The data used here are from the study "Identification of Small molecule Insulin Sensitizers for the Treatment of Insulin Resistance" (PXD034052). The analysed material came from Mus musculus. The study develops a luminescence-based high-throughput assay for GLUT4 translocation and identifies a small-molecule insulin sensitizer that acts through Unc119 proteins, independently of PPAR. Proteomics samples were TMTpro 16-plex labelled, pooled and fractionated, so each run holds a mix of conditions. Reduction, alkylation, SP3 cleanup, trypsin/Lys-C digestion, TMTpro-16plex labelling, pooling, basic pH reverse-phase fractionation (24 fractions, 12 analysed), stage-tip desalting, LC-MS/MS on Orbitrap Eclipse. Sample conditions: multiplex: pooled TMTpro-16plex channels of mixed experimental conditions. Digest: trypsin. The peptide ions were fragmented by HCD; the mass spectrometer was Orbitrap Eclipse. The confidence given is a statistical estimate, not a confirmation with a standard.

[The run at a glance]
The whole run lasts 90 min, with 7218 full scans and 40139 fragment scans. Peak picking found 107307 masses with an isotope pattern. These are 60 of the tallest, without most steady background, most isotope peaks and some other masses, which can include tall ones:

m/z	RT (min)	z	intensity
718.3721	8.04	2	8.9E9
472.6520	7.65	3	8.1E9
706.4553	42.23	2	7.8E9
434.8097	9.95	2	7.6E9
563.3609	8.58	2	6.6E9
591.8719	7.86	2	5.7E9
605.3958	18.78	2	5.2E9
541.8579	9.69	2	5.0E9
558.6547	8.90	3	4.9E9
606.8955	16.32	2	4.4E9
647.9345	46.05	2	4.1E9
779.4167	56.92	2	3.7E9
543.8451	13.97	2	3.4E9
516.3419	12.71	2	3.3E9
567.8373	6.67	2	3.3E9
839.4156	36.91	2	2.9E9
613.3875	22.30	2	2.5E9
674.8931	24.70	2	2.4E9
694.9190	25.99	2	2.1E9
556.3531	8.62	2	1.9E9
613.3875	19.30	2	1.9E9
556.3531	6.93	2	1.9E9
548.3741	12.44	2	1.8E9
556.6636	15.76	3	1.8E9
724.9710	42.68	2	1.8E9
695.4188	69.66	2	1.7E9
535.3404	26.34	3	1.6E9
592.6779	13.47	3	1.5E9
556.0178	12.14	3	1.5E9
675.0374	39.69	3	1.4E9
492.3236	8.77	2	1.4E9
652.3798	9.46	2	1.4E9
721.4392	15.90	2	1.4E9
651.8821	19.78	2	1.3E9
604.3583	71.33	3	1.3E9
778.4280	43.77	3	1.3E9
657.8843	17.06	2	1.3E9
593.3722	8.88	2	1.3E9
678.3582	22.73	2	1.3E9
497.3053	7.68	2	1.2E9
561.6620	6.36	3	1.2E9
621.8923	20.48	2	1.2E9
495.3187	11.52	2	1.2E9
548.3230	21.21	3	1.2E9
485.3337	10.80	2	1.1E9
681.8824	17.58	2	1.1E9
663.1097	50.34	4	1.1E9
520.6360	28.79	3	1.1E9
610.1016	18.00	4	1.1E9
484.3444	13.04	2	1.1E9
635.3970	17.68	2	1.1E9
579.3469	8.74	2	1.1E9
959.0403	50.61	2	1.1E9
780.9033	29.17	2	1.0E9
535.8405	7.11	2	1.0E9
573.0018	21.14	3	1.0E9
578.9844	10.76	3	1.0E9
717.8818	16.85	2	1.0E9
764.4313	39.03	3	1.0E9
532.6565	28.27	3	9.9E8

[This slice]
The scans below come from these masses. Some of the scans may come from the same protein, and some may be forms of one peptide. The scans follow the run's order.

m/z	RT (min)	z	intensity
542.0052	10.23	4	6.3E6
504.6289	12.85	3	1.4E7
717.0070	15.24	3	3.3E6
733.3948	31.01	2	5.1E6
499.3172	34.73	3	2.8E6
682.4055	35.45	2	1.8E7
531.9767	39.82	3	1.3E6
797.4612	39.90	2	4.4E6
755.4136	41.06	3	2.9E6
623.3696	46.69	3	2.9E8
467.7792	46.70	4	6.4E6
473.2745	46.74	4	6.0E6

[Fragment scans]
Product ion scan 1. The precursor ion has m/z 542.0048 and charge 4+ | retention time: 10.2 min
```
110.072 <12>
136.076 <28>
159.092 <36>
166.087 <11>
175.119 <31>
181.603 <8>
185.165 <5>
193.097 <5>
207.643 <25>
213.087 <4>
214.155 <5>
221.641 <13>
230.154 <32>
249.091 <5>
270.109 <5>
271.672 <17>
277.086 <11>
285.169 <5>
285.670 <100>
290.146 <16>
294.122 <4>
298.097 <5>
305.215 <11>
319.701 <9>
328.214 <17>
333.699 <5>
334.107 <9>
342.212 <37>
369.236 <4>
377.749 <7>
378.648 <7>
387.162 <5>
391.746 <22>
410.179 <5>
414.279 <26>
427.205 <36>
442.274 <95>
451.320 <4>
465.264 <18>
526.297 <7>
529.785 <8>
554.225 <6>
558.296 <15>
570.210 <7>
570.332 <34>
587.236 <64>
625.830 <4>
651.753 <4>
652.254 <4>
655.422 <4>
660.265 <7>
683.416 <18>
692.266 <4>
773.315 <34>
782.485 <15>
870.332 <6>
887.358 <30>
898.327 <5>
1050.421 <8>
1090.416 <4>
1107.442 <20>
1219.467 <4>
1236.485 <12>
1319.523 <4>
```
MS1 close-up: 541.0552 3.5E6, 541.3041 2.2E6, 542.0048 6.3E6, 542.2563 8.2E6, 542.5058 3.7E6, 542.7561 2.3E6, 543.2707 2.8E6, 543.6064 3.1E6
Peptide: [+304.2071]-HQLVM[+15.9949]EGYNWC[+57.0215]HDR (99%)
From: Serine/threonine-protein phosphatase 2A catalytic subunit alpha isoform (Ppp2ca, P63330) (or a close relative)
Ion assignments:
| m/z | ion |
|---|---|
| 175.119 | y1 +R |
| 290.146 | y2 +D |
| 427.205 | y3 +H |
| 587.236 | y4 +C[+57.0215] |
| 294.122 | y4^2+ |
| 773.315 | y5 +W |
| 387.162 | y5^2+ |
| 887.358 | y6 +N |
| 1050.421 | y7 +Y |
| 1107.442 | y8 +G |
| 554.225 | y8^2+ |
| 1236.485 | y9 +E |
| 692.266 | y10^2+ +M[+15.9949] |
| 442.274 | b1 +[+304.2071]-H |
| 221.641 | b1^2+ |
| 570.332 | b2 +Q |
| 285.670 | b2^2+ |
| 683.416 | b3 +L |
| 342.212 | b3^2+ |
| 782.485 | b4 +V |
| 391.746 | b4^2+ |
| 465.264 | b5^2+ +M[+15.9949] |
| 529.785 | b6^2+ +E |
| 558.296 | b7^2+ +G |
| 410.179 | y3-NH3 |
| 570.210 | y4-NH3 |
| 378.648 | y5-NH3^2+ |
| 870.332 | y6-NH3 |
| 1090.416 | y8-NH3 |
| 1219.467 | y9-NH3 |
| 1319.523 | y10-CH4SO |
| 660.265 | y10-CH4SO^2+ |
| 333.699 | b3-NH3^2+ |
| 414.279 | a1 |
| 655.422 | a3 |
| 249.091 | int M[+15.9949]E-CO |
| 277.086 | int M[+15.9949]E |
| 298.097 | int C[+57.0215]H |
| 334.107 | int M[+15.9949]EG |
| 110.072 | immonium H |
| 136.076 | immonium Y |
| 159.092 | immonium W |
| 305.215 | cleaved tag |

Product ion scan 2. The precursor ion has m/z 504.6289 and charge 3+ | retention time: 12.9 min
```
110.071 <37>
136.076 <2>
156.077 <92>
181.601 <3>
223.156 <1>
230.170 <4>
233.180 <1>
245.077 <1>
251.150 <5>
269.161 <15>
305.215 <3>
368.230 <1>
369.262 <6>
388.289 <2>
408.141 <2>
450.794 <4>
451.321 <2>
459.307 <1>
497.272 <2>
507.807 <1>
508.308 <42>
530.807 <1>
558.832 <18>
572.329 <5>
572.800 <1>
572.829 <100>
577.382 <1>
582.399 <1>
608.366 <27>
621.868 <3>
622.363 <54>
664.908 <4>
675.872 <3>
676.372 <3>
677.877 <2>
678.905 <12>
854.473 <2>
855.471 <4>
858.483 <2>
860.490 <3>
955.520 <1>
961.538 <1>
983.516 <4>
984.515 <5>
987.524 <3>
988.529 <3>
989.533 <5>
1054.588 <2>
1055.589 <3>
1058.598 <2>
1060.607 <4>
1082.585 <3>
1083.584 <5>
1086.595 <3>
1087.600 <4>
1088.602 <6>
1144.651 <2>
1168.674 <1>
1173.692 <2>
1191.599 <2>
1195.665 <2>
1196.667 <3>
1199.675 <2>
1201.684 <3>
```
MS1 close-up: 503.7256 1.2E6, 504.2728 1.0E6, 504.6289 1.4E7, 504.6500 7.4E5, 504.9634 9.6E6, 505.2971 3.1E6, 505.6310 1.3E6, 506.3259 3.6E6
Peptide: [+304.2071]-K[+304.2071]YDEVLH (99%)
From: Coatomer subunit alpha (Copa, Q8CIE6)
Ion assignments:
| m/z | ion |
|---|---|
| 156.077 | y1 +H |
| 269.161 | y2 +L |
| 368.230 | y3 +V |
| 497.272 | y4 +E |
| 369.262 | b1^2+ +[+304.2071]-K[+304.2071] |
| 450.794 | b2^2+ +Y |
| 508.308 | b3^2+ +D |
| 1144.651 | b4 +E |
| 572.829 | b4^2+ |
| 622.363 | b5^2+ +V |
| 678.905 | b6^2+ +L |
| 251.150 | y2-H2O |
| 245.077 | int DE |
| 408.141 | int YDE |
| 110.071 | immonium H |
| 136.076 | immonium Y |
| 305.215 | cleaved tag |

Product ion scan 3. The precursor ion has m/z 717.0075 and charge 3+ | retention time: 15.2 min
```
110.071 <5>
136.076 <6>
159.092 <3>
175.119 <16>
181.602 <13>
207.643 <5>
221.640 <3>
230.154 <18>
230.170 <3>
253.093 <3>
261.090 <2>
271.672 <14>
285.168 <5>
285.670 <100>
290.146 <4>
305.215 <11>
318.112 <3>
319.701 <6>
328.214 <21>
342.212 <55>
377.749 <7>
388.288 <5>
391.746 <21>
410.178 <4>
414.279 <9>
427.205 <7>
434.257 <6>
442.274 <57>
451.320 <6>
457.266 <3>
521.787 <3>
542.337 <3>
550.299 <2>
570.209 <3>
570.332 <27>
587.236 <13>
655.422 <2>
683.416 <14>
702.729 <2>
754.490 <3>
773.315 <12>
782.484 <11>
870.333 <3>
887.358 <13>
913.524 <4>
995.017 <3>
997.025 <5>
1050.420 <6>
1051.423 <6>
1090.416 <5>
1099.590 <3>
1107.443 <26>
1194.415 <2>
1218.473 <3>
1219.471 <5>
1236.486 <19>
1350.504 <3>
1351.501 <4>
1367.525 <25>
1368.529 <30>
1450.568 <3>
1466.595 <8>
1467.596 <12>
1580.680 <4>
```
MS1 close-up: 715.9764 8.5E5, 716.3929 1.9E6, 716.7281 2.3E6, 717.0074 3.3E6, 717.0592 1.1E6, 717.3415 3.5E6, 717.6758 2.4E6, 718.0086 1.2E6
Relative to scan 1, the neutral mass is about 15.99 Da lighter. Recurring here: that scan's y2, y3, y4, y5, y6, y7, y8 and y9. Shifted by that mass, divided by the ion's charge: scan 1's b5^2+ to 457.266, b6^2+ to 521.787, b7^2+ to 550.299.
Peptide: [+304.2071]-HQLVMEGYNWC[+57.0215]HDR (99%)
From: Serine/threonine-protein phosphatase 2A catalytic subunit alpha isoform (Ppp2ca, P63330) (or a close relative)
Ion assignments:
| m/z | ion |
|---|---|
| 175.119 | y1 +R |
| 290.146 | y2 +D |
| 427.205 | y3 +H |
| 587.236 | y4 +C[+57.0215] |
| 773.315 | y5 +W |
| 887.358 | y6 +N |
| 1050.420 | y7 +Y |
| 1107.443 | y8 +G |
| 1236.486 | y9 +E |
| 1367.525 | y10 +M |
| 1466.595 | y11 +V |
| 442.274 | b1 +[+304.2071]-H |
| 221.640 | b1^2+ |
| 570.332 | b2 +Q |
| 285.670 | b2^2+ |
| 683.416 | b3 +L |
| 342.212 | b3^2+ |
| 782.484 | b4 +V |
| 391.746 | b4^2+ |
| 913.524 | b5 +M |
| 457.266 | b5^2+ |
| 521.787 | b6^2+ +E |
| 1099.590 | b7 +G |
| 550.299 | b7^2+ |
| 410.178 | y3-NH3 |
| 570.209 | y4-NH3 |
| 870.333 | y6-NH3 |
| 1090.416 | y8-NH3 |
| 1218.473 | y9-H2O |
| 1350.504 | y10-NH3 |
| 414.279 | a1 |
| 542.337 | a2 |
| 655.422 | a3 |
| 754.490 | a4 |
| 253.093 | int HD |
| 261.090 | int ME |
| 318.112 | int MEG |
| 110.071 | immonium H |
| 136.076 | immonium Y |
| 159.092 | immonium W |
| 305.215 | cleaved tag |
| 1051.423 | y7 M+1 |
| 1219.471 | y9-H2O M+1 |
| 1351.501 | y10-NH3 M+1 |
| 1368.529 | y10 M+1 |
| 1467.596 | y11 M+1 |

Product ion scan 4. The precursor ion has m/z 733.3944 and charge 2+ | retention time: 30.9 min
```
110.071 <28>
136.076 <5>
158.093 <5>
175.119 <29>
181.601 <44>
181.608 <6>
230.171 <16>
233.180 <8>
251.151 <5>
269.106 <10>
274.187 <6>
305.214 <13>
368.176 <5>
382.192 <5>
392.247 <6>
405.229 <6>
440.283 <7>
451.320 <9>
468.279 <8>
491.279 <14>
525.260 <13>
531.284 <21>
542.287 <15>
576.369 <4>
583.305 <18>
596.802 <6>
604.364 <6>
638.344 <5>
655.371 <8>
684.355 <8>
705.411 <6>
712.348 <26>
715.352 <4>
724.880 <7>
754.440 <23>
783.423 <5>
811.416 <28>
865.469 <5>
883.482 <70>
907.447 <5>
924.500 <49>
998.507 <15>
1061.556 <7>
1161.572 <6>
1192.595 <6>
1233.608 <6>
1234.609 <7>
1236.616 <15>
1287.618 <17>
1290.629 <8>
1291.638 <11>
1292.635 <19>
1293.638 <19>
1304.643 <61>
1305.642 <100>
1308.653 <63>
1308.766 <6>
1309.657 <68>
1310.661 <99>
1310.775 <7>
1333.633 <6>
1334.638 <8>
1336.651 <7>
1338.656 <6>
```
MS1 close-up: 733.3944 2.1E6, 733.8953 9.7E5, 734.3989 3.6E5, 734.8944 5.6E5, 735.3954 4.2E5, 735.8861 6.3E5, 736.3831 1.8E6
Peptide: [+304.2071]-YDEVLHMVR (99%)
From: Coatomer subunit alpha (Copa, Q8CIE6)
Ion assignments:
| m/z | ion |
|---|---|
| 175.119 | y1 +R |
| 274.187 | y2 +V |
| 405.229 | y3 +M |
| 542.287 | y4 +H |
| 655.371 | y5 +L |
| 754.440 | y6 +V |
| 883.482 | y7 +E |
| 998.507 | y8 +D |
| 468.279 | b1 +[+304.2071]-Y |
| 583.305 | b2 +D |
| 712.348 | b3 +E |
| 811.416 | b4 +V |
| 924.500 | b5 +L |
| 1061.556 | b6 +H |
| 531.284 | b6^2+ |
| 1192.595 | b7 +M |
| 596.802 | b7^2+ |
| 158.093 | y1-NH3 |
| 525.260 | y4-NH3 |
| 638.344 | y5-NH3 |
| 865.469 | y7-H2O |
| 440.283 | a1 |
| 684.355 | a3 |
| 783.423 | a4 |
| 724.880 | parent-NH3^2+ |
| 368.176 | int HMV |
| 382.192 | int LHM |
| 110.071 | immonium H |
| 136.076 | immonium Y |
| 305.214 | cleaved tag |

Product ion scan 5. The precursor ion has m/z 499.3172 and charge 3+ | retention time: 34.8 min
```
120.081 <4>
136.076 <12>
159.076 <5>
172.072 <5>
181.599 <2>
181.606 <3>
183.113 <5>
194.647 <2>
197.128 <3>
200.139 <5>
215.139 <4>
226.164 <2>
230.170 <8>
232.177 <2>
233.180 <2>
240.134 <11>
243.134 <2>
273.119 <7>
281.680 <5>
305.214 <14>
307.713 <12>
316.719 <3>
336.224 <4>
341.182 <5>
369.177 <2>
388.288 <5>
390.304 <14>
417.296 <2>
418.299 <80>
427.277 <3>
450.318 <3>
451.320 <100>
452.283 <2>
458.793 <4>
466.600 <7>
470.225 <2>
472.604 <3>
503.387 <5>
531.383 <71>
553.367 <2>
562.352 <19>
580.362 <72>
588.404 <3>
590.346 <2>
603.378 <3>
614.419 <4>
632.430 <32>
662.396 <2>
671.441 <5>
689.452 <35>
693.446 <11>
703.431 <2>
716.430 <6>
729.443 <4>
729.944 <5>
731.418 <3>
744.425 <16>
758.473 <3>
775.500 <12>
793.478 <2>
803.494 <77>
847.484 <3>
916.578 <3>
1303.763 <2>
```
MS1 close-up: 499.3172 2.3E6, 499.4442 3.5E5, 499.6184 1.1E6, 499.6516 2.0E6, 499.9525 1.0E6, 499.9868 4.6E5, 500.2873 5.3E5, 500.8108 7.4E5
Peptide: [+304.2071]-LITGNLEK[+304.2071] (99%)
From: Coatomer subunit alpha (Copa, Q8CIE6)
Ion assignments:
| m/z | ion |
|---|---|
| 451.320 | y1 +K[+304.2071] |
| 226.164 | y1^2+ |
| 580.362 | y2 +E |
| 693.446 | y3 +L |
| 418.299 | b1 +[+304.2071]-L |
| 531.383 | b2 +I |
| 632.430 | b3 +T |
| 689.452 | b4 +G |
| 803.494 | b5 +N |
| 916.578 | b6 +L |
| 562.352 | y2-H2O |
| 281.680 | y2-H2O^2+ |
| 847.484 | y5-NH3 |
| 614.419 | b3-H2O |
| 671.441 | b4-H2O |
| 390.304 | a1 |
| 503.387 | a2 |
| 775.500 | a5 |
| 159.076 | int TG |
| 172.072 | int GN |
| 197.128 | int IT-H2O |
| 215.139 | int IT |
| 243.134 | int LE |
| 273.119 | int TGN |
| 305.214 | cleaved tag |

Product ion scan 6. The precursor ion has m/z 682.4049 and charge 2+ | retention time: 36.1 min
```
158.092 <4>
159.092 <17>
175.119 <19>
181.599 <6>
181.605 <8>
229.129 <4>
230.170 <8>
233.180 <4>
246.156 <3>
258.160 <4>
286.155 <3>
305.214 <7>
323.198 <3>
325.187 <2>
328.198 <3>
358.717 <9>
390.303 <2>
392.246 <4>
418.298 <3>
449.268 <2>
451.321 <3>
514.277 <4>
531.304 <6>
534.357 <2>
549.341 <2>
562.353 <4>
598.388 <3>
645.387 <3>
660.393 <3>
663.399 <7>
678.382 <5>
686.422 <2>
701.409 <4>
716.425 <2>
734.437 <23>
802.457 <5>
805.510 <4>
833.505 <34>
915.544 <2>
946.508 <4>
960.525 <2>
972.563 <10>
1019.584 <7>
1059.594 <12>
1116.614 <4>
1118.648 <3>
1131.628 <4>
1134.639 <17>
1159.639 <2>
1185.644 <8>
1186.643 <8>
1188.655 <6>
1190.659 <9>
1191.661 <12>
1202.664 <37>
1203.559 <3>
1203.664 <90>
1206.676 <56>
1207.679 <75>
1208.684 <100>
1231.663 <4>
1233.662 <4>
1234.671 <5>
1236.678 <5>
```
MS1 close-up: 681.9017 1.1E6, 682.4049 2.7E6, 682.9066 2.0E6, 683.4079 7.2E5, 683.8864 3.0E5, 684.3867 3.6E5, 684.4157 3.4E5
Peptide: [+304.2071]-SGLTAVWVAR (99%)
From: Coatomer subunit alpha (Copa, Q8CIE6)
Ion assignments:
| m/z | ion |
|---|---|
| 175.119 | y1 +R |
| 246.156 | y2 +A |
| 531.304 | y4 +WV |
| 701.409 | y6 +AV |
| 802.457 | y7 +T |
| 915.544 | y8 +L |
| 972.563 | y9 +G |
| 392.246 | b1 +[+304.2071]-S |
| 449.268 | b2 +G |
| 562.353 | b3 +L |
| 663.399 | b4 +T |
| 734.437 | b5 +A |
| 833.505 | b6 +V |
| 1019.584 | b7 +W |
| 1118.648 | b8 +V |
| 158.092 | y1-NH3 |
| 229.129 | y2-NH3 |
| 328.198 | y3-NH3 |
| 514.277 | y4-NH3 |
| 645.387 | b4-H2O |
| 716.425 | b5-H2O |
| 534.357 | a3 |
| 805.510 | a6 |
| 159.092 | immonium W |
| 305.214 | cleaved tag |

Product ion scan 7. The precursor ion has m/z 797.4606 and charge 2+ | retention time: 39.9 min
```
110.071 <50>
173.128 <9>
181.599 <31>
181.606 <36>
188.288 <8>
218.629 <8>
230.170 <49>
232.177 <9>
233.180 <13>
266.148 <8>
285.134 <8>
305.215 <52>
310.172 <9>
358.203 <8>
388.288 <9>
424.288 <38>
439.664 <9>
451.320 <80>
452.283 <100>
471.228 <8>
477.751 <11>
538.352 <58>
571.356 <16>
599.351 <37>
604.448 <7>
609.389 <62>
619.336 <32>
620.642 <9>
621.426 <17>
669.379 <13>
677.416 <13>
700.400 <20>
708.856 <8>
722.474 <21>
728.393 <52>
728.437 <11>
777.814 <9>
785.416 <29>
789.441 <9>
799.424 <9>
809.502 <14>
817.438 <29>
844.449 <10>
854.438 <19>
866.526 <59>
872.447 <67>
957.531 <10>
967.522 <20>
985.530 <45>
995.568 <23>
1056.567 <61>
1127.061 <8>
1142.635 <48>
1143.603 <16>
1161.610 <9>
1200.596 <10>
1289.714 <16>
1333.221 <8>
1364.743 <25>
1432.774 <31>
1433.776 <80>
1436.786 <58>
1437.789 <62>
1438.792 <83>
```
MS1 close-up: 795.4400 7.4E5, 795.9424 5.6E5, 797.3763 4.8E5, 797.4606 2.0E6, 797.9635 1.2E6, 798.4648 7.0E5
Peptide: [+304.2071]-FFEGSIASK[+304.2071] (99%)
From: Coatomer subunit alpha (Copa, Q8CIE6)
Ion assignments:
| m/z | ion |
|---|---|
| 451.320 | y1 +K[+304.2071] |
| 538.352 | y2 +S |
| 609.389 | y3 +A |
| 722.474 | y4 +I |
| 809.502 | y5 +S |
| 866.526 | y6 +G |
| 995.568 | y7 +E |
| 1142.635 | y8 +F |
| 452.283 | b1 +[+304.2071]-F |
| 599.351 | b2 +F |
| 728.393 | b3 +E |
| 785.416 | b4 +G |
| 872.447 | b5 +S |
| 985.530 | b6 +I |
| 1056.567 | b7 +A |
| 1143.603 | b8 +S |
| 854.438 | b5-H2O |
| 967.522 | b6-H2O |
| 424.288 | a1 |
| 571.356 | a2 |
| 700.400 | a3 |
| 844.449 | a5 |
| 957.531 | a6 |
| 305.215 | cleaved tag |

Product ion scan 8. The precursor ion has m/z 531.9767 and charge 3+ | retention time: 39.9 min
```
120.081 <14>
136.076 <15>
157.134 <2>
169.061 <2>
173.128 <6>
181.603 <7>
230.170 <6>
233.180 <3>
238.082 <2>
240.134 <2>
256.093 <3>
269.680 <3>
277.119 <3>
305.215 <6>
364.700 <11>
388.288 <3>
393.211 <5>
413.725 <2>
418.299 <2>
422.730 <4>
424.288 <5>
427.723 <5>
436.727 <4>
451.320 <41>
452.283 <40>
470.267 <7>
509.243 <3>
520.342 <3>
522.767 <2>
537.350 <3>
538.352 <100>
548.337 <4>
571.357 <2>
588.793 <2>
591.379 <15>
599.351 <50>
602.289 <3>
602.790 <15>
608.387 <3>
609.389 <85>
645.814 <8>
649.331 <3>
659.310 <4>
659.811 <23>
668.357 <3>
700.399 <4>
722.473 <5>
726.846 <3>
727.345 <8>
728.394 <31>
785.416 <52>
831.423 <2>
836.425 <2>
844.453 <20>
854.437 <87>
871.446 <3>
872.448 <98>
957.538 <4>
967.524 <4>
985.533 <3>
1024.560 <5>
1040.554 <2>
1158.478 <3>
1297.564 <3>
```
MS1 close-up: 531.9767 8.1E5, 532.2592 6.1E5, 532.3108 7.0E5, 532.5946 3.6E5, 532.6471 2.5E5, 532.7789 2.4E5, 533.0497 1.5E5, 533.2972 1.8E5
Same neutral mass as scan 7, at another charge and at about the same time. Shared peaks include scan 7's b3, b4, b5, b6, y1, y2, y3 and y4.
Peptide: [+304.2071]-FFEGSIASK[+304.2071] (99%)
From: Coatomer subunit alpha (Copa, Q8CIE6)
Ion assignments:
| m/z | ion |
|---|---|
| 451.320 | y1 +K[+304.2071] |
| 538.352 | y2 +S |
| 269.680 | y2^2+ |
| 609.389 | y3 +A |
| 722.473 | y4 +I |
| 452.283 | b1 +[+304.2071]-F |
| 599.351 | b2 +F |
| 728.394 | b3 +E |
| 785.416 | b4 +G |
| 872.448 | b5 +S |
| 985.533 | b6 +I |
| 520.342 | y2-H2O |
| 591.379 | y3-H2O |
| 854.437 | b5-H2O |
| 967.524 | b6-H2O |
| 424.288 | a1 |
| 571.357 | a2 |
| 700.399 | a3 |
| 844.453 | a5 |
| 957.538 | a6 |
| 277.119 | int FE |
| 120.081 | immonium F |
| 305.215 | cleaved tag |

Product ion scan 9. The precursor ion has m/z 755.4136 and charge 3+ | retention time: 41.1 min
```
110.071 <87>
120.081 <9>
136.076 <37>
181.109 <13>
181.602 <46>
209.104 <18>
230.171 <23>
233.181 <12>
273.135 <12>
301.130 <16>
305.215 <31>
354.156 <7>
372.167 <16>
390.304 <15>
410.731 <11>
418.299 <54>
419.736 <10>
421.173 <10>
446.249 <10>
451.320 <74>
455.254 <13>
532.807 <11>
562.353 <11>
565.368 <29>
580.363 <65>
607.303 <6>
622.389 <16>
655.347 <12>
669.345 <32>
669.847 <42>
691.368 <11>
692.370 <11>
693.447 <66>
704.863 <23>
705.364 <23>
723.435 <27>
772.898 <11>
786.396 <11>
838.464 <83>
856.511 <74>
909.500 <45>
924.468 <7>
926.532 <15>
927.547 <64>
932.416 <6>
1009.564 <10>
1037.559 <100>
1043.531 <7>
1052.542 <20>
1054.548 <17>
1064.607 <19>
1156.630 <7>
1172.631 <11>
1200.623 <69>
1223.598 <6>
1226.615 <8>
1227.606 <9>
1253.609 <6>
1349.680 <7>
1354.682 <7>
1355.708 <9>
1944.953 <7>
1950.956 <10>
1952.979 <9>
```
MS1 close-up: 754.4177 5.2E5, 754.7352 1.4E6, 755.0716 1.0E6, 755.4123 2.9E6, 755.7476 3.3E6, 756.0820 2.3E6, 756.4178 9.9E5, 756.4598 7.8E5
Peptide: [+304.2071]-LFGTDAQYHAYIEK[+304.2071] (99%)
From: Methylsterol monooxygenase 1 (Msmo1, Q9CRA4)
Ion assignments:
| m/z | ion |
|---|---|
| 451.320 | y1 +K[+304.2071] |
| 580.363 | y2 +E |
| 693.447 | y3 +I |
| 856.511 | y4 +Y |
| 927.547 | y5 +A |
| 1064.607 | y6 +H |
| 532.807 | y6^2+ |
| 418.299 | b1 +[+304.2071]-L |
| 565.368 | b2 +F |
| 622.389 | b3 +G |
| 723.435 | b4 +T |
| 838.464 | b5 +D |
| 909.500 | b6 +A |
| 1037.559 | b7 +Q |
| 1200.623 | b8 +Y |
| 669.345 | b9^2+ +H |
| 704.863 | b10^2+ +A |
| 786.396 | b11^2+ +Y |
| 562.353 | y2-H2O |
| 390.304 | a1 |
| 1009.564 | a7 |
| 1172.631 | a8 |
| 181.109 | int HA-CO |
| 209.104 | int HA |
| 273.135 | int YH-CO |
| 301.130 | int YH |
| 372.167 | int YHA |
| 421.173 | int FGTD |
| 110.071 | immonium H |
| 120.081 | immonium F |
| 136.076 | immonium Y |
| 305.215 | cleaved tag |
| 669.847 | b9^2+ M+1 |
| 705.364 | b10^2+ M+1 |

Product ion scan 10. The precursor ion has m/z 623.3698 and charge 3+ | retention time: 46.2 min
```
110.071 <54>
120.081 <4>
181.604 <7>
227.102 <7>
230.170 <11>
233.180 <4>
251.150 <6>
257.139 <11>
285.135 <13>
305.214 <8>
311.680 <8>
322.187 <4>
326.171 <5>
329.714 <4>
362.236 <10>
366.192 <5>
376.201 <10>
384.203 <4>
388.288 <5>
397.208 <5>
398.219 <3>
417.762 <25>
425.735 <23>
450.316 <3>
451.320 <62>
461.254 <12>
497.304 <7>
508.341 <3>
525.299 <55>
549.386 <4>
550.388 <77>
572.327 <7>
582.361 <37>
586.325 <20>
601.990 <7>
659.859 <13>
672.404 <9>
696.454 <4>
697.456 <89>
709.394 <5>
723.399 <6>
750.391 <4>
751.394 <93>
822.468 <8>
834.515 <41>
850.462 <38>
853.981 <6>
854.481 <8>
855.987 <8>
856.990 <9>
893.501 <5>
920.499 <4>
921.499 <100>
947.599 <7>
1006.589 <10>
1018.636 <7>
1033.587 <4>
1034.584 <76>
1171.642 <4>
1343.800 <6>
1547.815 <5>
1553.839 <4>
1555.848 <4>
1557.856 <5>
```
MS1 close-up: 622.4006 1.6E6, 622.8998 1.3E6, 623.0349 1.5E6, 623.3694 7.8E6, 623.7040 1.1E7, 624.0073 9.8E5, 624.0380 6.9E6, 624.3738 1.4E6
Peptide: [+304.2071]-GYPEVALHFVK[+304.2071] (99%)
From: Coatomer subunit alpha (Copa, Q8CIE6)
Ion assignments:
| m/z | ion |
|---|---|
| 451.320 | y1 +K[+304.2071] |
| 550.388 | y2 +V |
| 697.456 | y3 +F |
| 834.515 | y4 +H |
| 417.762 | y4^2+ |
| 947.599 | y5 +L |
| 1018.636 | y6 +A |
| 1343.800 | y9 +PEV |
| 672.404 | y9^2+ |
| 362.236 | b1 +[+304.2071]-G |
| 525.299 | b2 +Y |
| 751.394 | b4 +PE |
| 850.462 | b5 +V |
| 921.499 | b6 +A |
| 1034.584 | b7 +L |
| 1171.642 | b8 +H |
| 586.325 | b8^2+ |
| 659.859 | b9^2+ +F |
| 709.394 | b10^2+ +V |
| 497.304 | a2 |
| 723.399 | a4 |
| 822.468 | a5 |
| 893.501 | a6 |
| 1006.589 | a7 |
| 227.102 | int PE |
| 251.150 | int LH |
| 257.139 | int HF-CO |
| 285.135 | int HF |
| 322.187 | int ALH |
| 326.171 | int PEV |
| 384.203 | int HFV |
| 397.208 | int PEVA |
| 398.219 | int LHF |
| 110.071 | immonium H |
| 120.081 | immonium F |
| 305.214 | cleaved tag |

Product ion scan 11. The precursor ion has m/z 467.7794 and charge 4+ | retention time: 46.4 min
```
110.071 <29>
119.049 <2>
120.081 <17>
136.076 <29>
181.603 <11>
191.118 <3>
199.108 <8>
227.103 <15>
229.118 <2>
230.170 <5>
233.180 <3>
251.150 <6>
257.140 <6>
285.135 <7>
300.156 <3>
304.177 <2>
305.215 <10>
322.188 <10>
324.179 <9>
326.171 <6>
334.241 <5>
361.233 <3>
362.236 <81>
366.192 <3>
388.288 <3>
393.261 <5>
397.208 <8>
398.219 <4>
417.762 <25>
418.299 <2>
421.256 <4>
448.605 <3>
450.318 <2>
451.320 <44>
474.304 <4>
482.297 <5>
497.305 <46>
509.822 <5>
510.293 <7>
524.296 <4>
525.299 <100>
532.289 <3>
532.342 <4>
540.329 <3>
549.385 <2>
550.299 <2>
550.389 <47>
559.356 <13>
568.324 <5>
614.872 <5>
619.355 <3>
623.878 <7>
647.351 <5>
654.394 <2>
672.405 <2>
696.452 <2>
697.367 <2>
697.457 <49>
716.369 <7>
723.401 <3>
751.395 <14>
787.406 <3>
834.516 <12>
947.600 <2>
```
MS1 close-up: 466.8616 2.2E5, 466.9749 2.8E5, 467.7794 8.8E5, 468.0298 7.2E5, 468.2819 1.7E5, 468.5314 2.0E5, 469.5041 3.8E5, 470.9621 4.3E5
The same neutral mass as scan 10, at another charge and at about the same time. The peaks in common include scan 10's b4, y1, y2, y3, y4, y4^2+, y5 and y9^2+.
Peptide: [+304.2071]-GYPEVALHFVK[+304.2071] (99%)
From: Coatomer subunit alpha (Copa, Q8CIE6)
Ion assignments:
| m/z | ion |
|---|---|
| 451.320 | y1 +K[+304.2071] |
| 550.389 | y2 +V |
| 697.457 | y3 +F |
| 834.516 | y4 +H |
| 417.762 | y4^2+ |
| 947.600 | y5 +L |
| 474.304 | y5^2+ |
| 509.822 | y6^2+ +A |
| 559.356 | y7^2+ +V |
| 623.878 | y8^2+ +E |
| 672.405 | y9^2+ +P |
| 448.605 | y9^3+ |
| 362.236 | b1 +[+304.2071]-G |
| 525.299 | b2 +Y |
| 751.395 | b4 +PE |
| 614.872 | y8-H2O^2+ |
| 334.241 | a1 |
| 497.305 | a2 |
| 723.401 | a4 |
| 199.108 | int PE-CO |
| 227.103 | int PE |
| 229.118 | int EV |
| 251.150 | int LH |
| 257.140 | int HF-CO |
| 285.135 | int HF |
| 300.156 | int EVA |
| 322.188 | int ALH |
| 326.171 | int PEV |
| 397.208 | int PEVA |
| 398.219 | int LHF |
| 421.256 | int VALH |
| 510.293 | int PEVAL |
| 647.351 | int PEVALH |
| 110.071 | immonium H |
| 120.081 | immonium F |
| 136.076 | immonium Y |
| 305.215 | cleaved tag |

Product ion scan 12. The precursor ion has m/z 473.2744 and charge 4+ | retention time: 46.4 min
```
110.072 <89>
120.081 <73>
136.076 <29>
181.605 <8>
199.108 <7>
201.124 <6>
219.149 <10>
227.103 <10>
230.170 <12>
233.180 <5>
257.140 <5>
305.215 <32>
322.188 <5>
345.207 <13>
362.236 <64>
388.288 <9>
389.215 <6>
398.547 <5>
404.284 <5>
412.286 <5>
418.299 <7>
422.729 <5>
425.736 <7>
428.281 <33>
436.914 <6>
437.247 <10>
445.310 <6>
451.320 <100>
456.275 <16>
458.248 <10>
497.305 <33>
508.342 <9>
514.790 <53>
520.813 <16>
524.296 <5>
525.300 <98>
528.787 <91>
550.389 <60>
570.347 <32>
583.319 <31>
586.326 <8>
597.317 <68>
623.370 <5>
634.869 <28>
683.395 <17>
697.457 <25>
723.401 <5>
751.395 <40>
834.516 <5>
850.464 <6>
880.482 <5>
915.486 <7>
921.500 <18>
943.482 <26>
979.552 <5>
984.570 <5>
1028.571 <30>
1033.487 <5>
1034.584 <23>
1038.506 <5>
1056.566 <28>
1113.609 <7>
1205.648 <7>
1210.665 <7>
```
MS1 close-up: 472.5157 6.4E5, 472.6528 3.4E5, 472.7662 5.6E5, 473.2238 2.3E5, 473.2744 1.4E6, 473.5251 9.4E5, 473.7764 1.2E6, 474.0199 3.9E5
Peptide: unidentified

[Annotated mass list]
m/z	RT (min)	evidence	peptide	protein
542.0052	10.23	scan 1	[+304.2071]-HQLVM[+15.9949]EGYNWC[+57.0215]HDR	Ppp2ca (or a close relative)
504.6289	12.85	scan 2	[+304.2071]-K[+304.2071]YDEVLH	Copa
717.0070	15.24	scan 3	[+304.2071]-HQLVMEGYNWC[+57.0215]HDR	Ppp2ca (or a close relative)
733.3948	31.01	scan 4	[+304.2071]-YDEVLHMVR	Copa
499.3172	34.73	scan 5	[+304.2071]-LITGNLEK[+304.2071]	Copa
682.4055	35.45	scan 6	[+304.2071]-SGLTAVWVAR	Copa
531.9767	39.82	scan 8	[+304.2071]-FFEGSIASK[+304.2071]	Copa
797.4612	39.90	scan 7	[+304.2071]-FFEGSIASK[+304.2071]	Copa
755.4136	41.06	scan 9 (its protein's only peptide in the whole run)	[+304.2071]-LFGTDAQYHAYIEK[+304.2071]	Msmo1 (rests on one peptide)
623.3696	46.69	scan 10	[+304.2071]-GYPEVALHFVK[+304.2071]	Copa
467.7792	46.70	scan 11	[+304.2071]-GYPEVALHFVK[+304.2071]	Copa
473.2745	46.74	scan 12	unknown	-

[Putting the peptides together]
- Scans 2, 4, 5, 6, 7, 8, 10 and 11: 6 peptides of Coatomer subunit alpha (Copa, Q8CIE6). These scans cover residues 414-423, 607-616, 633-643, 708-715 and 817-825 of its 1224 residues.